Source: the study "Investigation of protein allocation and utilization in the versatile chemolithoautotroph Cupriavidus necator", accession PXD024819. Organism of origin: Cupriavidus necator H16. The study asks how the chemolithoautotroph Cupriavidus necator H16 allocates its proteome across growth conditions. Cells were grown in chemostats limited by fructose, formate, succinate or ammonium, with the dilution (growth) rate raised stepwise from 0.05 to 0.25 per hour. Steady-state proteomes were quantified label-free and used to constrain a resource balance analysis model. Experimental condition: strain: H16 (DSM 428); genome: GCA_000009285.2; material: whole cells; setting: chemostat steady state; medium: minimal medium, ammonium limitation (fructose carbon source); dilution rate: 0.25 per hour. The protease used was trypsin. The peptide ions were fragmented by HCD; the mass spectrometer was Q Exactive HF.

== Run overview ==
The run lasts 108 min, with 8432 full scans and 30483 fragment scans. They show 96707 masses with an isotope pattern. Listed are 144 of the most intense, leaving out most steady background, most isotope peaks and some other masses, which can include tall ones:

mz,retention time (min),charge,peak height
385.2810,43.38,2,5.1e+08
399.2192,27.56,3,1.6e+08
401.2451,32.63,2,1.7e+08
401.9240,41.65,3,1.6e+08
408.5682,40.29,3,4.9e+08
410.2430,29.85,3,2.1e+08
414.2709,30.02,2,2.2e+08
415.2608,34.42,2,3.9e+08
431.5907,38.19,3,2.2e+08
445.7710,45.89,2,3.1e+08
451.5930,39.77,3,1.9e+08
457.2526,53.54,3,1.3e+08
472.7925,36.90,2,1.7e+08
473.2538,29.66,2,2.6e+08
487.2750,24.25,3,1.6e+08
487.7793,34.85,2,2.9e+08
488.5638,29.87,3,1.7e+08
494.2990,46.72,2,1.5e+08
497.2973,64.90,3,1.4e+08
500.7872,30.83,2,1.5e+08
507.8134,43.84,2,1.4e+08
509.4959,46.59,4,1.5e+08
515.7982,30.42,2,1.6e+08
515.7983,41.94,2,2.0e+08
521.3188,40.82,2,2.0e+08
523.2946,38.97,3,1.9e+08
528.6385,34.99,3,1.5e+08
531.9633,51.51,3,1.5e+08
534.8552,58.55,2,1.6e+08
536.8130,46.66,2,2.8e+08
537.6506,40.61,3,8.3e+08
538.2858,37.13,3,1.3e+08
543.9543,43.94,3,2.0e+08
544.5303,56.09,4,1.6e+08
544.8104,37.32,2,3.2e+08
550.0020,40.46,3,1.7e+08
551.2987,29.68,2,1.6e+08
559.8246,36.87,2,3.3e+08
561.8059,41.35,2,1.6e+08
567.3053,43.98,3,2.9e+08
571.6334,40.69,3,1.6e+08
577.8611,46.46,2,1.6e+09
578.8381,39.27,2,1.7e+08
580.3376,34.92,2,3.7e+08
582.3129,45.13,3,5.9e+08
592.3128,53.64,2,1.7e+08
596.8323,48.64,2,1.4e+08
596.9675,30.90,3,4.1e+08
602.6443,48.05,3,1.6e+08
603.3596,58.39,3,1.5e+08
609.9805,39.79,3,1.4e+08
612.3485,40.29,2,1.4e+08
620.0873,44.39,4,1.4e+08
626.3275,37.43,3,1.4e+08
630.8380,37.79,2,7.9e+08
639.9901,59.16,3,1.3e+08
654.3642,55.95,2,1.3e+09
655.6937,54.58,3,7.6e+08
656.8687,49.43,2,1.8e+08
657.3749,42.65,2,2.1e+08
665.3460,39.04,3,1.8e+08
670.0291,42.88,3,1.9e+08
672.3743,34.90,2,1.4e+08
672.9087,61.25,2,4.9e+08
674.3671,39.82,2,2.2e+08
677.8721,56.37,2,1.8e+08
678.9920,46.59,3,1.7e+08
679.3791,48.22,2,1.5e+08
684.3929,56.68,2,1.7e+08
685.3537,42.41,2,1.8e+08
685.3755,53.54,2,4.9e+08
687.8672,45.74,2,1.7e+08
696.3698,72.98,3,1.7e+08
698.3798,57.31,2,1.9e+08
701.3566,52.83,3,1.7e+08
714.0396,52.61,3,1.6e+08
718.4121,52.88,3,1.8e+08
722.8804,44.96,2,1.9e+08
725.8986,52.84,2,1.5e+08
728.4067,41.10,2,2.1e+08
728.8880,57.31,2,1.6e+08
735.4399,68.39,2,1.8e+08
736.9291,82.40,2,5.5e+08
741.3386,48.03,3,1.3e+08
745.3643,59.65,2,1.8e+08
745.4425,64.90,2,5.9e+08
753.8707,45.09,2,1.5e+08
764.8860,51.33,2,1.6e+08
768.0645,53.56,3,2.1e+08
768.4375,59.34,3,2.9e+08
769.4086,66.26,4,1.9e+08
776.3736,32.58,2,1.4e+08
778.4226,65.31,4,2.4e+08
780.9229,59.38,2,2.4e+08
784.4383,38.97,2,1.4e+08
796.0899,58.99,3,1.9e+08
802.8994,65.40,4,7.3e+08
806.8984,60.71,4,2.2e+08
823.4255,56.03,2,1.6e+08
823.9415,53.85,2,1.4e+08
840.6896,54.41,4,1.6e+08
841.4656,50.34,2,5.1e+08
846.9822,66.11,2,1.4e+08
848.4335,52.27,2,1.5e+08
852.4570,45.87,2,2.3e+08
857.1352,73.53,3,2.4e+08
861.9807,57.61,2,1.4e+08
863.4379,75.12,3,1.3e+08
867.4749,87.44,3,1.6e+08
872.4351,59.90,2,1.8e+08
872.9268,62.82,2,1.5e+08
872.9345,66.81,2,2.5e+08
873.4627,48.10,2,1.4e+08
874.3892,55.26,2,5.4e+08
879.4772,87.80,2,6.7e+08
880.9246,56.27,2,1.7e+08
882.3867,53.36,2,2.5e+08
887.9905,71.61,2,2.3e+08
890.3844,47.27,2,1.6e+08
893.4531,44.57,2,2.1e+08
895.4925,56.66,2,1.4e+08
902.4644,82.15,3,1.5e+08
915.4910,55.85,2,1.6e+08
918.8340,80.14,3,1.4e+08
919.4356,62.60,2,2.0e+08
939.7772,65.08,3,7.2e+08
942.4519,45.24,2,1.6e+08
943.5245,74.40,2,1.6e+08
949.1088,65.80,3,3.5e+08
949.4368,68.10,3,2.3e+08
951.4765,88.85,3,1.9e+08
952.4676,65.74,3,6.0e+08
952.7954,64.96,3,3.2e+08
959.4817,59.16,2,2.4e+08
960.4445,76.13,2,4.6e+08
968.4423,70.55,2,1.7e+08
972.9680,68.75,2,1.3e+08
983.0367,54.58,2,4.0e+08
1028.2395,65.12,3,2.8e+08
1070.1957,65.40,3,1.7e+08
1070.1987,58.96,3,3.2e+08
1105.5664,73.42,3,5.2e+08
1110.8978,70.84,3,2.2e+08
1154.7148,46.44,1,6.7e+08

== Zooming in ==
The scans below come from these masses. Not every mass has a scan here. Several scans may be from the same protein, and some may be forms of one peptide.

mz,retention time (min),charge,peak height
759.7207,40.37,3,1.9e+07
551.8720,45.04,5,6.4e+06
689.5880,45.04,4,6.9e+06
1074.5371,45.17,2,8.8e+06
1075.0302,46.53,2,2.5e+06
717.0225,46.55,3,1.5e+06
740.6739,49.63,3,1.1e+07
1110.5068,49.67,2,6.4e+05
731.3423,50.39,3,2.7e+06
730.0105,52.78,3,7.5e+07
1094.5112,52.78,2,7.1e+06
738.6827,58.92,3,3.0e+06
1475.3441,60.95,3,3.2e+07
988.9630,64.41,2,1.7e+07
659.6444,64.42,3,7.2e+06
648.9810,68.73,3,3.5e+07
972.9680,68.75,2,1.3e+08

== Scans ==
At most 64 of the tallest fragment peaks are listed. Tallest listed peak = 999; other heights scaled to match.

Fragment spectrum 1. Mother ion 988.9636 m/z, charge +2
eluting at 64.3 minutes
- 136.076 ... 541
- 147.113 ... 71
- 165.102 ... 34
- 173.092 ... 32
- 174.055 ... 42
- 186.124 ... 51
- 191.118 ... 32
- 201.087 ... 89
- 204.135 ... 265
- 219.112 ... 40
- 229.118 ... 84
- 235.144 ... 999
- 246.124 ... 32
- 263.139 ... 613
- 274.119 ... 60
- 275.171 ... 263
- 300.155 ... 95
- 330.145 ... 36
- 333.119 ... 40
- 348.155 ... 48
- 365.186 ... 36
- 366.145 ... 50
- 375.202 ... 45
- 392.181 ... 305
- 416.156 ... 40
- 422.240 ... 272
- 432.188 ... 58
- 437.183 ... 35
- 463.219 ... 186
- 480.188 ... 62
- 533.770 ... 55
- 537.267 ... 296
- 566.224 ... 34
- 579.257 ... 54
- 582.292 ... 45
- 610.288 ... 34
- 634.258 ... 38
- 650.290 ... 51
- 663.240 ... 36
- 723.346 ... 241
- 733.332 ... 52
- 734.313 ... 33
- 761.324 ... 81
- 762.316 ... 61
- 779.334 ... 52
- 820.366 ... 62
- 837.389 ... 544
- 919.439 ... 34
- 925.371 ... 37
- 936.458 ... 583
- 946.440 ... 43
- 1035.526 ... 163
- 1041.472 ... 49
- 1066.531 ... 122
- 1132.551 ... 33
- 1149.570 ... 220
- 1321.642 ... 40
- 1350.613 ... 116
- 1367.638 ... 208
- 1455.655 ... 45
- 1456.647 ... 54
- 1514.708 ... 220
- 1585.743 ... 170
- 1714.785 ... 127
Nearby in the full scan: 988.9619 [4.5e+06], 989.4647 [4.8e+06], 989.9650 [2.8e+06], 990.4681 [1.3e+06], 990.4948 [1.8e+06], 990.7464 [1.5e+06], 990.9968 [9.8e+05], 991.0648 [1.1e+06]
Suggested sequence: YVEAFW(diox)NVVNWDFAGK (0.90)
Protein: Superoxide dismutase (sodA, Q0KE13)
Annotated peaks: [(235.144, "a2+"), (263.139, "b2+"), (936.458, "y8+"), (837.389, "y7+"), (136.076, "immonium Y"), (392.181, "b3+"), (537.267, "y5+"), (422.240, "y4+"), (204.135, "y2+"), (275.171, "y3+"), (723.346, "y6+"), (1149.570, "y10+"), (1514.708, "y12+"), (1367.638, "y11+"), (463.219, "b4+"), (1585.743, "y13+"), (1035.526, "y9+"), (1714.785, "y14+"), (1350.613, "y11-NH3+"), (300.155, "internal VEA"), (201.087, "internal EA"), (229.118, "internal VE"), (147.113, "y1+"), (820.366, "y7-NH3+"), (480.188, "internal FW(diox)N"), (432.188, "internal W(diox)NV"), (579.257, "internal FW(diox)NV"), (186.124, "y2-H2O+"), (366.145, "internal FW(diox)"), (1041.472, "b8+"), (348.155, "internal EAF"), (582.292, "a5+"), (219.112, "internal AF"), (333.119, "internal W(diox)N"), (416.156, "internal NWD"), (925.371, "b7-NH3+"), (330.145, "internal EAF-H2O"), (437.183, "internal AFW(diox)"), (919.439, "y8-NH3+"), (610.288, "b5+"), (566.224, "internal EAFW(diox)"), (1132.551, "y10-NH3+"), (191.118, "internal AF-CO"), (173.092, "internal EA-CO")]

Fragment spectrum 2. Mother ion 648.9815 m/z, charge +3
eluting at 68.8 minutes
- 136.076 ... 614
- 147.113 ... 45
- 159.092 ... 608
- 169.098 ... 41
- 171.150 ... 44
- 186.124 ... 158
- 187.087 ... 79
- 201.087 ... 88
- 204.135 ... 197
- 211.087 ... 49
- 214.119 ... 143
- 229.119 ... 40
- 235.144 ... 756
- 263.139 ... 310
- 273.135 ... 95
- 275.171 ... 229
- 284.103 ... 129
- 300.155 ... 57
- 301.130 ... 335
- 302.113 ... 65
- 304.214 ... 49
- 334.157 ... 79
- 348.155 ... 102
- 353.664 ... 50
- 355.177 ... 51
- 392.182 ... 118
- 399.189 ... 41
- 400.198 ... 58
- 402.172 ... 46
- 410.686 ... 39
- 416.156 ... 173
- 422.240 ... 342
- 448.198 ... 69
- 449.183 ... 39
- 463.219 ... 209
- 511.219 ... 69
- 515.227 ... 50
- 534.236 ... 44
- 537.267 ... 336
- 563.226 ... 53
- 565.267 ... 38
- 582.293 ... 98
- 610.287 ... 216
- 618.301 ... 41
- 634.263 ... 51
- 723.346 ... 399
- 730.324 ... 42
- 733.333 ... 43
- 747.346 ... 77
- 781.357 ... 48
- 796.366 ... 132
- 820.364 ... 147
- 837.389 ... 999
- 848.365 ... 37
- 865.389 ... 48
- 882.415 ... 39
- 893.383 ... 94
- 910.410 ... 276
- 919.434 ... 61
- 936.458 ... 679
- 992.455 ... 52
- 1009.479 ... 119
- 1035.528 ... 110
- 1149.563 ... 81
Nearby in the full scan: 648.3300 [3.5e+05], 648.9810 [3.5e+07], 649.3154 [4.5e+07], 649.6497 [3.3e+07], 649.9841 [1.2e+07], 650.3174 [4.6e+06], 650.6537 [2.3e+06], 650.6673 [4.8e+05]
Against scan 1, the neutral mass is about 31.99 Da lighter. Shared peaks include scan 1's y3+, y4+, y5+, y6+, y7+, y8+, y9+ and y10+. Shifted by that mass: scan 1's b8+ to 1009.479.
Suggested sequence: YVEAFWNVVNWDFAGK (0.99)
Protein: Superoxide dismutase (sodA, Q0KE13)
Annotated peaks: [(837.389, "y7+"), (235.144, "a2+"), (936.458, "y8+"), (136.076, "immonium Y"), (159.092, "immonium W"), (723.346, "y6+"), (422.240, "y4+"), (537.267, "y5+"), (301.130, "internal WN"), (263.139, "b2+"), (910.410, "b7+"), (275.171, "y3+"), (610.287, "b5+"), (463.219, "b4+"), (204.135, "y2+"), (416.156, "internal NWD"), (186.124, "y2-H2O+"), (820.364, "y7-NH3+"), (214.119, "internal NV"), (796.366, "b6+"), (1009.479, "b8+"), (392.182, "b3+"), (1035.528, "y9+"), (348.155, "internal EAF"), (582.293, "a5+"), (273.135, "internal WN-CO"), (893.383, "b7-NH3+"), (201.087, "internal EA"), (1149.563, "y10+"), (334.157, "internal FW"), (448.198, "internal FWN"), (302.113, "internal WD"), (919.434, "y8-NH3+"), (400.198, "internal WNV"), (300.155, "internal VEA"), (563.226, "internal NWDF"), (992.455, "b8-NH3+"), (353.664, "y6-NH3++"), (515.227, "internal VNWD"), (147.113, "y1+"), (534.236, "internal EAFW"), (229.119, "internal VE"), (410.686, "y7-NH3++"), (882.415, "a7+"), (449.183, "internal WDF")]

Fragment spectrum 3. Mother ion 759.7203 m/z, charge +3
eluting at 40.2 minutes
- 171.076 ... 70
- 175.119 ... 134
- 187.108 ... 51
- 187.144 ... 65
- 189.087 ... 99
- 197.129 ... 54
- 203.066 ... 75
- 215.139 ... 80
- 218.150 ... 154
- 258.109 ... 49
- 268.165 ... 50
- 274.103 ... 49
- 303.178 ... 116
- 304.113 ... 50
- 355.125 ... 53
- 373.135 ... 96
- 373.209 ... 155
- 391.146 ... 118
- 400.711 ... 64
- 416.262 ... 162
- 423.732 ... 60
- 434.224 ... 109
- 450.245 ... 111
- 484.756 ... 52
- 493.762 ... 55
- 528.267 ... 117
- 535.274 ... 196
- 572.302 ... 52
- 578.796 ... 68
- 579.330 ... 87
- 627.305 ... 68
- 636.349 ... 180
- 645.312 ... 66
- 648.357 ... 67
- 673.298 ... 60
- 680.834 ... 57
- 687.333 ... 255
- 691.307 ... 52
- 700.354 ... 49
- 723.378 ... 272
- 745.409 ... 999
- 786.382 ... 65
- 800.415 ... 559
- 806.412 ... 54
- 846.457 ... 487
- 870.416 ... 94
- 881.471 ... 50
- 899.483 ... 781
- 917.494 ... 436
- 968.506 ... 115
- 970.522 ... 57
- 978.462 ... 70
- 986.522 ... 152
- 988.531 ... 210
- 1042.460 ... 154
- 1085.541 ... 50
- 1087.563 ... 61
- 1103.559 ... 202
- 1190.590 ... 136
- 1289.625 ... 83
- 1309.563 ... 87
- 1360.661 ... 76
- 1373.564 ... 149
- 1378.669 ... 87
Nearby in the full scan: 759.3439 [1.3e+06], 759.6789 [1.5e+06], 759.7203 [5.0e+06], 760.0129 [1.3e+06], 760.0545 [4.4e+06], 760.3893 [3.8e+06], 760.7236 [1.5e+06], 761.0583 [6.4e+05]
Suggested sequence: KADGSLDLVSTSN(deam)AATPLTTDAK (0.99)
Protein: Superoxide dismutase (sodA, Q0KE13)
Annotated peaks: [(745.409, "y7+"), (899.483, "b9+"), (800.415, "b8+"), (846.457, "y8+"), (917.494, "y9+"), (687.333, "b7+"), (988.531, "y10+"), (1103.559, "y11+"), (535.274, "y5+"), (373.209, "y7++"), (218.150, "y2+"), (986.522, "b10+"), (1190.590, "y12+"), (391.146, "internal STSN(deam)"), (528.267, "internal PLTTD"), (968.506, "b10-H2O+"), (450.245, "b9++"), (434.224, "y4+"), (189.087, "internal ST"), (1378.669, "y14+"), (1289.625, "b13+"), (215.139, "internal LT"), (1360.661, "b14+"), (203.066, "internal SN(deam)"), (171.076, "internal ST-H2O"), (578.796, "b12-H2O++"), (648.357, "y6+"), (645.312, "b13++"), (187.144, "internal LT-CO"), (400.711, "b8++"), (1087.563, "b11+"), (423.732, "y8++"), (680.834, "b14++"), (970.522, "y10-H2O+"), (493.762, "b10++"), (197.129, "internal LT-H2O"), (484.756, "b10-H2O++"), (572.302, "b6+"), (187.108, "internal VS"), (304.113, "internal TSN(deam)"), (1085.541, "y11-H2O+"), (881.471, "b9-H2O+"), (274.103, "internal SN(deam)A"), (258.109, "internal N(deam)AA")]

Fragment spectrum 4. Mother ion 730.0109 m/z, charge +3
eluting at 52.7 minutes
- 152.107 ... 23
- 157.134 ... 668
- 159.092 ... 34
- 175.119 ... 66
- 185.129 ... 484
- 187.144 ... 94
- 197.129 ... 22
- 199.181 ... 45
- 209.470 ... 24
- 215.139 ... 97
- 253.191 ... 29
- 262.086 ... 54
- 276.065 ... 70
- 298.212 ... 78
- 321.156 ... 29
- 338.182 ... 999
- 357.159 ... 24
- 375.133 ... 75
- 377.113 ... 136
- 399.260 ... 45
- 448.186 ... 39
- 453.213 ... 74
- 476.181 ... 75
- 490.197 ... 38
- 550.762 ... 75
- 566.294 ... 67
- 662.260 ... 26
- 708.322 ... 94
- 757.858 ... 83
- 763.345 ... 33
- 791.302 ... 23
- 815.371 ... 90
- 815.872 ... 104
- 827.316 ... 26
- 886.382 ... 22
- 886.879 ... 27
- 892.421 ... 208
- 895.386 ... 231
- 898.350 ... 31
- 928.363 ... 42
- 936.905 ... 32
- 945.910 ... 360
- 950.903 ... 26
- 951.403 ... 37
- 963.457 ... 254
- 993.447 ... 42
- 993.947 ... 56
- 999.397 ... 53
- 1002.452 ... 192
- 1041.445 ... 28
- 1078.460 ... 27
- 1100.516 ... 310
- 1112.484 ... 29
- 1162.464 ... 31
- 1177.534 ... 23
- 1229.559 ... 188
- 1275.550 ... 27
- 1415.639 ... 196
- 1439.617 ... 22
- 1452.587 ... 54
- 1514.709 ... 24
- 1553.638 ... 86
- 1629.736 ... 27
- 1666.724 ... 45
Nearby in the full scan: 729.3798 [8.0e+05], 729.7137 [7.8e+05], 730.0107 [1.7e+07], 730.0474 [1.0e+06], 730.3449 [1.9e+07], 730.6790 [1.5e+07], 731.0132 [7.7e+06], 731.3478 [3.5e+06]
Suggested sequence: ALLTC(cam)DVWEHAYYIDYR (0.99)
Protein: Superoxide dismutase (sodA, Q0KE13)
Annotated peaks: [(338.182, "y2+"), (157.134, "a2+"), (185.129, "b2+"), (945.910, "y14++"), (1100.516, "y8+"), (963.457, "y7+"), (895.386, "y13++"), (892.421, "y6+"), (1415.639, "y10+"), (1002.452, "y15++"), (1229.559, "y9+"), (377.113, "internal TC(cam)D"), (815.872, "y12++ isotope"), (215.139, "internal LT"), (708.322, "y10++"), (187.144, "internal LT-CO"), (815.371, "y12++"), (757.858, "y11++"), (298.212, "b3+"), (375.133, "internal C(cam)DV"), (476.181, "internal TC(cam)DV"), (550.762, "y8++"), (453.213, "y3+"), (276.065, "internal C(cam)D"), (566.294, "y4+"), (175.119, "y1+"), (993.947, "y15-NH3++"), (262.086, "internal TC(cam)"), (399.260, "b4+"), (993.447, "y15-H2O++"), (490.197, "internal LTC(cam)D"), (159.092, "immonium W"), (936.905, "y14-H2O++"), (321.156, "y2-NH3+"), (1629.736, "y12+"), (886.879, "y13-NH3++"), (1514.709, "y11+"), (197.129, "internal LT-H2O"), (886.382, "y13-H2O++")]

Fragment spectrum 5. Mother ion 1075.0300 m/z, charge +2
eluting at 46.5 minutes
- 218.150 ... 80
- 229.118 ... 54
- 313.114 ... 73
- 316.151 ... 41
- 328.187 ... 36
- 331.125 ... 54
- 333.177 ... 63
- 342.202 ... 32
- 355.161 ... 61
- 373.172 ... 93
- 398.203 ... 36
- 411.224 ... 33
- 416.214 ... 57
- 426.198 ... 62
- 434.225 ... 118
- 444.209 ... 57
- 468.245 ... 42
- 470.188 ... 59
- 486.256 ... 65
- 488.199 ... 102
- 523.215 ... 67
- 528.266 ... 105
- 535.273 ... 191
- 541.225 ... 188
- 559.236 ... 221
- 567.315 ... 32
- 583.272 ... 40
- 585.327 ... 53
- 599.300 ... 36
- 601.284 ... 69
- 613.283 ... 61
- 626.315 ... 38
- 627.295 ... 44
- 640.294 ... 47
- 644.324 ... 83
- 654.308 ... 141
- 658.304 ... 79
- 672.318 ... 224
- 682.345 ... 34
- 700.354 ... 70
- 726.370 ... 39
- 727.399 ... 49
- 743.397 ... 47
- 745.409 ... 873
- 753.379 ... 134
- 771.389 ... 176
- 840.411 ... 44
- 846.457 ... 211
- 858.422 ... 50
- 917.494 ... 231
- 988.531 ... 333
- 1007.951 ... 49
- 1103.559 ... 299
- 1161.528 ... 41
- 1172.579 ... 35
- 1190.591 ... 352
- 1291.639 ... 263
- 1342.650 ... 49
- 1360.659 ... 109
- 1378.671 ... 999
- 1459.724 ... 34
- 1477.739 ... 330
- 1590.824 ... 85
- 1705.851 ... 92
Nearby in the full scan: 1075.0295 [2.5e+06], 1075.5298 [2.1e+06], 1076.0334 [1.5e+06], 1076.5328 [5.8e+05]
Compared with scan 3, this peptide measures about 128.09 Da lighter. Recurring here: that scan's y5+, y7+, y8+, y9+, y10+, y11+, y12+ and y14+. Moved by the same mass: that scan's b6+ to 444.209 (b5+ here), b7+ to 559.236 (b6+ here), b8+ to 672.318 (b7+ here), b9+ to 771.389 (b8+ here), b10+ to 858.422 (b9+ here).
Suggested sequence: ADGSLDLVSTSN(deam)AATPLTTDAK (0.99)
Protein: Superoxide dismutase (sodA, Q0KE13)
Annotated peaks: [(1378.671, "y14+"), (745.409, "y7+"), (1190.591, "y12+"), (988.531, "y10+"), (1477.739, "y15+"), (1103.559, "y11+"), (1291.639, "y13+"), (917.494, "y9+"), (672.318, "b7+"), (559.236, "b6+"), (846.457, "y8+"), (535.273, "y5+"), (541.225, "b6-H2O+"), (771.389, "b8+"), (654.308, "b7-H2O+"), (753.379, "b8-H2O+"), (434.225, "y4+"), (1360.659, "y14-H2O+"), (528.266, "internal PLTTD"), (373.172, "internal DGSL"), (1705.851, "y17+"), (1590.824, "y16+"), (644.324, "a7+"), (218.150, "y2+"), (313.114, "b4-H2O+"), (333.177, "y3+"), (426.198, "b5-H2O+"), (444.209, "b5+"), (416.214, "y4-H2O+"), (229.118, "internal LD"), (331.125, "b4+"), (858.422, "b9+"), (727.399, "y7-H2O+"), (743.397, "a8+"), (840.411, "b9-H2O+"), (316.151, "y3-NH3+"), (1161.528, "b12+"), (599.300, "internal PLTTDA"), (328.187, "internal DLV"), (1172.579, "y12-H2O+"), (1459.724, "y15-H2O+"), (342.202, "internal LDL")]

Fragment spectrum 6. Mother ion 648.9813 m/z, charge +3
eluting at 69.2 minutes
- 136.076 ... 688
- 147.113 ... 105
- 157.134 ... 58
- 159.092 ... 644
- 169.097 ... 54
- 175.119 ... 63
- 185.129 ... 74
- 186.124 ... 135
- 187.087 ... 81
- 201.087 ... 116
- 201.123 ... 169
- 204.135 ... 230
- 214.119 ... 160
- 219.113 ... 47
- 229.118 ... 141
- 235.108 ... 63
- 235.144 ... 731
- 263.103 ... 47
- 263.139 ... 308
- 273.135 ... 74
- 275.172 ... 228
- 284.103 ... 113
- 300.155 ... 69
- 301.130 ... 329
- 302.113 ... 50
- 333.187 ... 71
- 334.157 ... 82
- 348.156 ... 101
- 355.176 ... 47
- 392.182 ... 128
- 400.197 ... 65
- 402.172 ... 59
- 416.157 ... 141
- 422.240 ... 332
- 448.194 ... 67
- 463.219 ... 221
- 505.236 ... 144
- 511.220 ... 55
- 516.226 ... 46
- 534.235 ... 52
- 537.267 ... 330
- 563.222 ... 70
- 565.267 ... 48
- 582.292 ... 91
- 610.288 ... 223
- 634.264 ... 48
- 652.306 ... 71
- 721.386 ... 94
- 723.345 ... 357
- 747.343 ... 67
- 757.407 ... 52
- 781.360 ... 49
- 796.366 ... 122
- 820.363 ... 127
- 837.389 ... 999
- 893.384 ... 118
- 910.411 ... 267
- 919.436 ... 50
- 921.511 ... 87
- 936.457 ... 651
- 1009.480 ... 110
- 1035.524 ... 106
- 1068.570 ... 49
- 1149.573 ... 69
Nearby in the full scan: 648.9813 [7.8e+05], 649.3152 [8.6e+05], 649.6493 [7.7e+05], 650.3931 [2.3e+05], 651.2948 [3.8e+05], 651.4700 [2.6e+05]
Same precursor as scan 2 and at about the same time. Recurring here: that scan's y3+, y4+, y5+, y6+, y7+, y8+, y9+ and y10+.
Suggested sequence: YVEAFWNVVNWDFAGK (0.99)
Protein: Superoxide dismutase (sodA, Q0KE13)
Annotated peaks: [(837.389, "y7+"), (235.144, "a2+"), (136.076, "immonium Y"), (936.457, "y8+"), (159.092, "immonium W"), (723.345, "y6+"), (422.240, "y4+"), (537.267, "y5+"), (301.130, "internal WN"), (263.139, "b2+"), (910.411, "b7+"), (204.135, "y2+"), (275.172, "y3+"), (610.288, "b5+"), (463.219, "b4+"), (201.123, "internal VE-CO"), (214.119, "internal NV"), (416.157, "internal NWD"), (229.118, "internal VE"), (186.124, "y2-H2O+"), (392.182, "b3+"), (820.363, "y7-NH3+"), (796.366, "b6+"), (893.384, "b7-NH3+"), (201.087, "internal EA"), (1009.480, "b8+"), (1035.524, "y9+"), (147.113, "y1+"), (348.156, "internal EAF"), (582.292, "a5+"), (334.157, "internal FW"), (273.135, "internal WN-CO"), (563.222, "internal NWDF"), (300.155, "internal VEA"), (1149.573, "y10+"), (400.197, "internal WNV"), (235.108, "internal DF-CO"), (534.235, "internal EAFW"), (919.436, "y8-NH3+"), (302.113, "internal WD"), (219.113, "internal AF"), (263.103, "internal DF")]

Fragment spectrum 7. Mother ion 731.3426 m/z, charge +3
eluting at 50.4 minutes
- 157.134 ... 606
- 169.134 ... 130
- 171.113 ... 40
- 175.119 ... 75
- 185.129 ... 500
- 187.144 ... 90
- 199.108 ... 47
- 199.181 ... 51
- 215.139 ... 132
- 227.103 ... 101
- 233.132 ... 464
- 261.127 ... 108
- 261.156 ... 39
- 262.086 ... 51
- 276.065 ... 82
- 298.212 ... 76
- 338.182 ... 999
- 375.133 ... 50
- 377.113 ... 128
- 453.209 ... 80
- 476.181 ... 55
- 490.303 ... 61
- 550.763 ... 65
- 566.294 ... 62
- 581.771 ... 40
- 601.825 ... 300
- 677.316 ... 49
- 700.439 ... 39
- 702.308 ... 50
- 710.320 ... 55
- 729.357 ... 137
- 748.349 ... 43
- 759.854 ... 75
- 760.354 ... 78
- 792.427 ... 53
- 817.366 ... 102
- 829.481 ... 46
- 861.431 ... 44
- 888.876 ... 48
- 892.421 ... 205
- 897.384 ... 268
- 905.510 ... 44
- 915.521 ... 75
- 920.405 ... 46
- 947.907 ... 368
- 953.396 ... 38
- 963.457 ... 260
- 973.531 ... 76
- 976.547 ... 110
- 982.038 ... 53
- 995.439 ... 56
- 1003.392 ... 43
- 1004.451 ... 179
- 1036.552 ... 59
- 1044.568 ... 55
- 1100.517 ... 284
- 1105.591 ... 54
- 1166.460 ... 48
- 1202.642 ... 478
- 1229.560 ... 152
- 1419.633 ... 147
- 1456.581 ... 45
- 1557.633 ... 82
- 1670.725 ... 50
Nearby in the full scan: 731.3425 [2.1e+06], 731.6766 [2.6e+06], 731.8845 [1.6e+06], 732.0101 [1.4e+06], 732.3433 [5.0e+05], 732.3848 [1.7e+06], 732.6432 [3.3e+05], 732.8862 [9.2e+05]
Relative to scan 4, the neutral mass is about 4.00 Da heavier. Shared peaks include scan 4's b3+, y1+, y2+, y3+, y4+, y6+, y8+ and y8++. Moved by the same mass, divided by the ion's charge: that scan's y10+ to 1419.633, y10++ to 710.320, y11++ to 759.854, y12++ to 817.366, y13++ to 897.384.
Suggested sequence: ALLTC(cam)DVW(kyn)EHAYYIDYR (0.90)
Protein: Superoxide dismutase (sodA, Q0KE13)
Annotated peaks: [(338.182, "y2+"), (157.134, "a2+"), (185.129, "b2+"), (947.907, "y14++"), (1100.517, "y8+"), (897.384, "y13++"), (963.457, "b8+"), (892.421, "y6+"), (1004.451, "y15++"), (1229.560, "b10+"), (1419.633, "y10+"), (729.357, "y5+"), (215.139, "internal LT"), (377.113, "internal TC(cam)D"), (817.366, "y12++"), (187.144, "internal LT-CO"), (276.065, "internal C(cam)D"), (453.209, "y3+"), (760.354, "y11++ isotope"), (298.212, "b3+"), (759.854, "y11++"), (175.119, "y1+"), (550.763, "y8++"), (566.294, "y4+"), (995.439, "y15-H2O++"), (476.181, "internal TC(cam)DV"), (710.320, "y10++"), (262.086, "internal TC(cam)"), (375.133, "internal C(cam)DV"), (888.876, "y13-NH3++")]

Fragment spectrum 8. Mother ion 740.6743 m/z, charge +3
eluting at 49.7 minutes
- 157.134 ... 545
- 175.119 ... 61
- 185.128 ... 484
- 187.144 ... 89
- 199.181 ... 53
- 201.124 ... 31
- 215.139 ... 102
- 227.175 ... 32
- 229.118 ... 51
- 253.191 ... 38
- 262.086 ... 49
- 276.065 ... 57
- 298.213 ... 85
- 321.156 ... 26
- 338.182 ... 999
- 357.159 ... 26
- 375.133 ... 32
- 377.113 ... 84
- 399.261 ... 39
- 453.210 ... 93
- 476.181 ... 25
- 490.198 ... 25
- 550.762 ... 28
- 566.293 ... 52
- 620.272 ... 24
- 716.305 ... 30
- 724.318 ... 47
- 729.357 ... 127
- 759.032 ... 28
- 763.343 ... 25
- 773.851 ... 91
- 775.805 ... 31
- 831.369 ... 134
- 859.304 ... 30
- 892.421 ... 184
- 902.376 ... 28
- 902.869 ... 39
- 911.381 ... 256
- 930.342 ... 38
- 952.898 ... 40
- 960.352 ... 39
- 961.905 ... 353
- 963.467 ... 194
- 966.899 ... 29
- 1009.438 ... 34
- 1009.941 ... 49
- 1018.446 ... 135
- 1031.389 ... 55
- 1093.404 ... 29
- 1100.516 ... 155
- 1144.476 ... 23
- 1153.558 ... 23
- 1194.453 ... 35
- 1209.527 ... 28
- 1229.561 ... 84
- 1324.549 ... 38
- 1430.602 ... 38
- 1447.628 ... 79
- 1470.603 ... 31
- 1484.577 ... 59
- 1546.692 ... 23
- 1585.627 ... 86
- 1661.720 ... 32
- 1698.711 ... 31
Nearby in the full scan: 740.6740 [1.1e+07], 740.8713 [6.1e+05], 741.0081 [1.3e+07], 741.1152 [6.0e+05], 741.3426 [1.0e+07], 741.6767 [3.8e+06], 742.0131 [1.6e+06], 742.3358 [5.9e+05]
Against scan 4, this peptide measures about 31.99 Da heavier. Shared peaks include that scan's y1+, y2+, y3+, y4+, y6+, y8+, y8++ and y9+. Moved by the same mass, divided by the ion's charge: that scan's y10+ to 1447.628, y10++ to 724.318, y11+ to 1546.692, y11++ to 773.851, y12+ to 1661.720.
Suggested sequence: ALLTC(cam)DVW(diox)EHAYYIDYR (0.90)
Protein: Superoxide dismutase (sodA, Q0KE13)
Annotated peaks: [(338.182, "y2+"), (157.134, "a2+"), (185.128, "b2+"), (961.905, "y14++"), (911.381, "y13++"), (892.421, "y6+"), (1100.516, "y8+"), (1018.446, "y15++"), (831.369, "y12++"), (729.357, "y5+"), (215.139, "internal LT"), (453.210, "y3+"), (773.851, "y11++"), (187.144, "internal LT-CO"), (298.213, "b3+"), (377.113, "internal TC(cam)D"), (1229.561, "y9+"), (1447.628, "y10+"), (175.119, "y1+"), (276.065, "internal C(cam)D"), (199.181, "internal LL-CO"), (566.293, "y4+"), (229.118, "internal ID"), (262.086, "internal TC(cam)"), (1009.941, "y15-NH3++"), (724.318, "y10++"), (952.898, "y14-H2O++"), (902.869, "y13-NH3++"), (399.261, "b4+"), (1430.602, "y10-NH3+"), (1009.438, "y15-H2O++"), (375.133, "internal C(cam)DV"), (227.175, "internal LL"), (1661.720, "y12+"), (201.124, "internal ID-CO"), (902.376, "y13-H2O++"), (550.762, "y8++"), (321.156, "y2-NH3+"), (490.198, "internal LTC(cam)D"), (476.181, "internal TC(cam)DV"), (620.272, "b10-H2O++"), (1546.692, "y11+")]

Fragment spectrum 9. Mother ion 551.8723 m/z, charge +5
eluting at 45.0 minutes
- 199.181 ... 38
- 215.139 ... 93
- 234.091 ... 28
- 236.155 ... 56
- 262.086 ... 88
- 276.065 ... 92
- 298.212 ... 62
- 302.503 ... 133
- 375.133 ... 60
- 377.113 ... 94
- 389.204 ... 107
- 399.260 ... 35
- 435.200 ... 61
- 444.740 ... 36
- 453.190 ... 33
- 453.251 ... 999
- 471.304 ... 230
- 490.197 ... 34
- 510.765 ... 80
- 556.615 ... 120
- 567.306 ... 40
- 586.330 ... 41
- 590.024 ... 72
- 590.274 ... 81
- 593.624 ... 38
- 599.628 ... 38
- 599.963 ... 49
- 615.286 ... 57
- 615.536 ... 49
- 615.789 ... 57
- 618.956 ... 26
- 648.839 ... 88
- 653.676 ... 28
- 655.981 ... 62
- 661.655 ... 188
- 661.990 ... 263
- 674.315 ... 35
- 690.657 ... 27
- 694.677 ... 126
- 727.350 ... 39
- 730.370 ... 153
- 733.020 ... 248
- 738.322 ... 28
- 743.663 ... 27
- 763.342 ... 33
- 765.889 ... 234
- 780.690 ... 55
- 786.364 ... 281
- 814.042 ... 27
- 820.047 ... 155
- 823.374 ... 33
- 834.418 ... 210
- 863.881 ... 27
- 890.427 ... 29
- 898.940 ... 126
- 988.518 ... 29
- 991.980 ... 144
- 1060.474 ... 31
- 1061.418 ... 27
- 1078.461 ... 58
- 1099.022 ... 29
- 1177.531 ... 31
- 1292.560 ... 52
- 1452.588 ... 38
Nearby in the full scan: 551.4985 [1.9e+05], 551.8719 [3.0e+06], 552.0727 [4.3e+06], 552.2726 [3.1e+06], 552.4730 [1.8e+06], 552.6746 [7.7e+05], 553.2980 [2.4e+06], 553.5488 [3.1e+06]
Against scan 4, the neutral mass is about 567.31 Da heavier. Shared peaks include scan 4's b3+ and b4+. Moved by the same mass, divided by the ion's charge: scan 4's y8++ to 834.418 (y13++ here), y10++ to 991.980 (y15++ here), y12++ to 1099.022 (y17++ here).
Suggested sequence: ALLTC(cam)DVWEHAYYIDYRN(deam)ARPK (0.95)
Protein: Superoxide dismutase (sodA, Q0KE13)
Annotated peaks: [(453.251, "y7++"), (786.364, "y18+++"), (661.990, "y15+++ isotope"), (733.020, "y17+++"), (765.889, "y12++"), (471.304, "y4+"), (834.418, "y13++"), (661.655, "y15+++"), (820.047, "y19+++"), (730.370, "y11++"), (991.980, "y15++"), (302.503, "y7+++"), (694.677, "y16+++"), (898.940, "y14++"), (556.615, "y13+++"), (377.113, "internal TC(cam)D"), (215.139, "internal LT"), (276.065, "internal C(cam)D"), (262.086, "internal TC(cam)"), (648.839, "y10++"), (510.765, "y8++"), (298.212, "b3+"), (435.200, "internal DYR"), (375.133, "internal C(cam)DV"), (236.155, "y4++"), (599.963, "y14+++ isotope"), (586.330, "y5+"), (567.306, "y9++"), (599.628, "y14+++"), (444.740, "y7-NH3++"), (674.315, "b6+"), (399.260, "b4+"), (490.197, "internal LTC(cam)D"), (453.190, "internal WEH"), (890.427, "y14-NH3++"), (1099.022, "y17++"), (234.091, "internal TC(cam)-CO")]

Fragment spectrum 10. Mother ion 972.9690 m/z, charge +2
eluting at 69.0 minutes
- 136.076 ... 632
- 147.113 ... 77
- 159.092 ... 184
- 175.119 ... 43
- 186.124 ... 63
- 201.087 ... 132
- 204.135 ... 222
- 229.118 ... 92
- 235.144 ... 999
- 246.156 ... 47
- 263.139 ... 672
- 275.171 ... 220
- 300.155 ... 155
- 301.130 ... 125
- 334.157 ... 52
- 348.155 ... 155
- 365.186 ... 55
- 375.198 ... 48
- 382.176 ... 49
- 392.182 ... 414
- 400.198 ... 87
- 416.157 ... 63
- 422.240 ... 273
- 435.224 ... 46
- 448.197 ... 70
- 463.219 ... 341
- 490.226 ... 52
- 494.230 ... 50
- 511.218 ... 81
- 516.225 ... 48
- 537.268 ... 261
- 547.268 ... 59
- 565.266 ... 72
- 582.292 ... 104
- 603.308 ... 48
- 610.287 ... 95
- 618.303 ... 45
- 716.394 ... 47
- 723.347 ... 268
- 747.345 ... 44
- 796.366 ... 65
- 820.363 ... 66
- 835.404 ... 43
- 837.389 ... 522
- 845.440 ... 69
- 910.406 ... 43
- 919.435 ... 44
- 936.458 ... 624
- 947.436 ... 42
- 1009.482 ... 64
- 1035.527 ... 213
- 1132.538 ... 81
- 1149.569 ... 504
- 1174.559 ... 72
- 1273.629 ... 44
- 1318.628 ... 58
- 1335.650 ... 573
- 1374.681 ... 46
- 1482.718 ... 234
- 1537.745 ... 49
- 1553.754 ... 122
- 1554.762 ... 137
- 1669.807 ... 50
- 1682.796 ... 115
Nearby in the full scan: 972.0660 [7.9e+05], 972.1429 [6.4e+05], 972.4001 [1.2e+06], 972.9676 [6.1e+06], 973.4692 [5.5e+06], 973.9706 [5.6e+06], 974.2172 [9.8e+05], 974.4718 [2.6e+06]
The same neutral mass as scan 2, in a different charge state and at about the same time. The peaks in common include scan 2's y3+, y4+, y5+, y6+, y7+, y8+, y9+ and y10+.
Suggested sequence: YVEAFWNVVNWDFAGK (0.99)
Protein: Superoxide dismutase (sodA, Q0KE13)
Annotated peaks: [(235.144, "a2+"), (263.139, "b2+"), (136.076, "immonium Y"), (936.458, "y8+"), (1335.650, "y11+"), (837.389, "y7+"), (1149.569, "y10+"), (392.182, "b3+"), (463.219, "b4+"), (422.240, "y4+"), (723.347, "y6+"), (537.268, "y5+"), (1482.718, "y12+"), (204.135, "y2+"), (275.171, "y3+"), (1035.527, "y9+"), (159.092, "immonium W"), (348.155, "internal EAF"), (300.155, "internal VEA"), (1554.762, "y13+ isotope"), (201.087, "internal EA"), (301.130, "internal WN"), (1553.754, "y13+"), (1682.796, "y14+"), (582.292, "a5+"), (610.287, "b5+"), (229.118, "internal VE"), (400.198, "internal WNV"), (1132.538, "y10-NH3+"), (147.113, "y1+"), (448.197, "internal FWN"), (820.363, "y7-NH3+"), (796.366, "b6+"), (1009.482, "b8+"), (416.157, "internal NWD"), (186.124, "y2-H2O+"), (547.268, "internal FWNV"), (1318.628, "y11-NH3+"), (334.157, "internal FW"), (435.224, "a4+"), (919.435, "y8-NH3+"), (910.406, "b7+")]

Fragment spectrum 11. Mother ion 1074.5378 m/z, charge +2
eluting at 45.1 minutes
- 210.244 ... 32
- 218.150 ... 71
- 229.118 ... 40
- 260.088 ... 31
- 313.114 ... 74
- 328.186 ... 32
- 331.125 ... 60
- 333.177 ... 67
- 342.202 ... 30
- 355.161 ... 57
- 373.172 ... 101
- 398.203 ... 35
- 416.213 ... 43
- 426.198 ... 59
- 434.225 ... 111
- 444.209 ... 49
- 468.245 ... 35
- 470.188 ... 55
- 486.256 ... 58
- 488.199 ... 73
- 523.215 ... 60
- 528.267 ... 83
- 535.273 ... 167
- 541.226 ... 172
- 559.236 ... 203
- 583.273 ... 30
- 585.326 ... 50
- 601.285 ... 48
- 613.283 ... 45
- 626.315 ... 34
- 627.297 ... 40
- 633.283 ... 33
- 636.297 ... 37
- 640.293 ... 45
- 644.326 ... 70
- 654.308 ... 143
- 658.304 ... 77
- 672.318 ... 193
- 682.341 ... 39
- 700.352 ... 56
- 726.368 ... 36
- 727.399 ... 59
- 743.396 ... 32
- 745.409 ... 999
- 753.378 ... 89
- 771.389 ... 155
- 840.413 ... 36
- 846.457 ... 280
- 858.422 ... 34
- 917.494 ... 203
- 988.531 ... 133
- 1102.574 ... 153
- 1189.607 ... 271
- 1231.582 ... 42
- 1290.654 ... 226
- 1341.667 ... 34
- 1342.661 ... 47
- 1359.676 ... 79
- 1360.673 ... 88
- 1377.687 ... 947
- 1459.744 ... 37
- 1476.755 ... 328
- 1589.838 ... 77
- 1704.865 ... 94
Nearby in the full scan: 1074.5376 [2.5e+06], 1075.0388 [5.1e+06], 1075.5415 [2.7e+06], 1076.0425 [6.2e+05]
Compared with scan 5, the neutral mass is about 0.98 Da lighter. Recurring here: that scan's y2+, y3+, y4+, y5+, y7+, y8+, y9+ and y10+. Shifted by that mass: that scan's y11+ to 1102.574, y12+ to 1189.607, y13+ to 1290.654, y14+ to 1377.687, y15+ to 1476.755.
Suggested sequence: ADGSLDLVSTSNAATPLTTDAK (0.99)
Protein: Superoxide dismutase (sodA, Q0KE13)
Annotated peaks: [(745.409, "y7+"), (1377.687, "y14+"), (1476.755, "y15+"), (846.457, "y8+"), (1189.607, "y12+"), (1290.654, "y13+"), (559.236, "b6+"), (917.494, "y9+"), (672.318, "b7+"), (541.226, "b6-H2O+"), (535.273, "y5+"), (771.389, "b8+"), (1102.574, "y11+"), (654.308, "b7-H2O+"), (988.531, "y10+"), (434.225, "y4+"), (373.172, "internal DGSL"), (1704.865, "y17+"), (753.378, "b8-H2O+"), (1360.673, "y14-H2O+ isotope"), (528.267, "internal PLTTD"), (1359.676, "y14-H2O+"), (1589.838, "y16+"), (313.114, "b4-H2O+"), (218.150, "y2+"), (644.326, "a7+"), (333.177, "y3+"), (331.125, "b4+"), (426.198, "b5-H2O+"), (727.399, "y7-H2O+"), (444.209, "b5+"), (416.213, "y4-H2O+"), (1231.582, "b13+"), (229.118, "internal LD"), (840.413, "b9-H2O+"), (858.422, "b9+"), (328.186, "internal DLV"), (743.396, "a8+"), (260.088, "internal DGS"), (342.202, "internal LDL")]

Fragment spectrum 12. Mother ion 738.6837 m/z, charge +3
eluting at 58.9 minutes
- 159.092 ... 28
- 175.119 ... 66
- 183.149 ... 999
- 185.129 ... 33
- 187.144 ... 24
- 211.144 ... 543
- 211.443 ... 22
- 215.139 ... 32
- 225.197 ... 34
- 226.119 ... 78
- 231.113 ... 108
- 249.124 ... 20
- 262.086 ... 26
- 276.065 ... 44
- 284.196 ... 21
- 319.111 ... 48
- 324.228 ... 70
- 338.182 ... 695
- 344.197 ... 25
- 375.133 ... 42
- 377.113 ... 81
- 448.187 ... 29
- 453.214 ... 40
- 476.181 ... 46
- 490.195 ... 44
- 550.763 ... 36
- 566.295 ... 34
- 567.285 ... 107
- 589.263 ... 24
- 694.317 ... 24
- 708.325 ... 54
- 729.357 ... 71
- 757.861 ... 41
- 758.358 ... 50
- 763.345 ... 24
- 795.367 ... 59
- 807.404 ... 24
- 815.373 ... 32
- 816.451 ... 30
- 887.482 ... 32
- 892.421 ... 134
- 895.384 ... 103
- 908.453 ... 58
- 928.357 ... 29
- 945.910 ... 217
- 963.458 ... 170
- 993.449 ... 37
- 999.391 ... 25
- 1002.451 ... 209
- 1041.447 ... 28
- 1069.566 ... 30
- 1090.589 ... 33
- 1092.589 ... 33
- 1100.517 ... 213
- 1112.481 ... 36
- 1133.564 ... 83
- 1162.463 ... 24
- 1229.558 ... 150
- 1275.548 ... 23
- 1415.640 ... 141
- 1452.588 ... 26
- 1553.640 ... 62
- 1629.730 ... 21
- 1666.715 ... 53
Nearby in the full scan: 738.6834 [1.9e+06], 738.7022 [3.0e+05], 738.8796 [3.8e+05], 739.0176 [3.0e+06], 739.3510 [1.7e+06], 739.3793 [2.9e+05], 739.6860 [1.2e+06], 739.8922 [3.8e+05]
Suggested sequence: PLLTC(cam)DVWEHAYYIDYR (0.85)
Annotated peaks: [(183.149, "a2+"), (338.182, "y2+"), (211.144, "b2+"), (945.910, "y14++"), (1100.517, "y8+"), (1002.451, "y15++"), (963.458, "y7+"), (1229.558, "y9+"), (1415.640, "y10+"), (892.421, "y6+"), (895.384, "y13++"), (377.113, "internal TC(cam)D"), (729.357, "y5+"), (324.228, "b3+"), (175.119, "y1+"), (708.325, "y10++"), (758.358, "y11++ isotope"), (476.181, "internal TC(cam)DV"), (490.195, "internal LTC(cam)D"), (276.065, "internal C(cam)D"), (375.133, "internal C(cam)DV"), (757.861, "y11++"), (453.214, "y3+"), (993.449, "y15-H2O++"), (550.763, "y8++"), (566.295, "y4+"), (215.139, "internal LT"), (815.373, "y12++"), (159.092, "immonium W"), (262.086, "internal TC(cam)"), (187.144, "internal LT-CO"), (1629.730, "y12+")]

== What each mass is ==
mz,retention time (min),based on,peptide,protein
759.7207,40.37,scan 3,KADGSLDLVSTSN(deam)AATPLTTDAK,sodA
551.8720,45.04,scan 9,ALLTC(cam)DVWEHAYYIDYRN(deam)ARPK,sodA
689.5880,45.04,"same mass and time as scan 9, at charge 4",ALLTC(cam)DVWEHAYYIDYRN(deam)ARPK,sodA
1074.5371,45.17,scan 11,ADGSLDLVSTSNAATPLTTDAK,sodA
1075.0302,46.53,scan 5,ADGSLDLVSTSN(deam)AATPLTTDAK,sodA
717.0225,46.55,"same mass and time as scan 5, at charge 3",ADGSLDLVSTSN(deam)AATPLTTDAK,sodA
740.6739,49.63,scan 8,ALLTC(cam)DVW(diox)EHAYYIDYR,sodA
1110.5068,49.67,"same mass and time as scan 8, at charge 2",ALLTC(cam)DVW(diox)EHAYYIDYR,sodA
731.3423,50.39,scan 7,ALLTC(cam)DVW(kyn)EHAYYIDYR,sodA
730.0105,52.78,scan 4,ALLTC(cam)DVWEHAYYIDYR,sodA
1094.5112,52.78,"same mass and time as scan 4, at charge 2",ALLTC(cam)DVWEHAYYIDYR,sodA
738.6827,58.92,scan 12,PLLTC(cam)DVWEHAYYIDYR,-
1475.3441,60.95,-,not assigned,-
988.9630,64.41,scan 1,YVEAFW(diox)NVVNWDFAGK,sodA
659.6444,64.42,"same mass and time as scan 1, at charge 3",YVEAFW(diox)NVVNWDFAGK,sodA
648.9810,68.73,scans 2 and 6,YVEAFWNVVNWDFAGK,sodA
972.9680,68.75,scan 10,YVEAFWNVVNWDFAGK,sodA

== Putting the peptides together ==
- Scans 1, 2, 3, 4, 5, 6, 7, 8, 9, 10 and 11: 5 peptides of Superoxide dismutase (sodA, Q0KE13). These scans cover residues 129-189 of its 193 residues.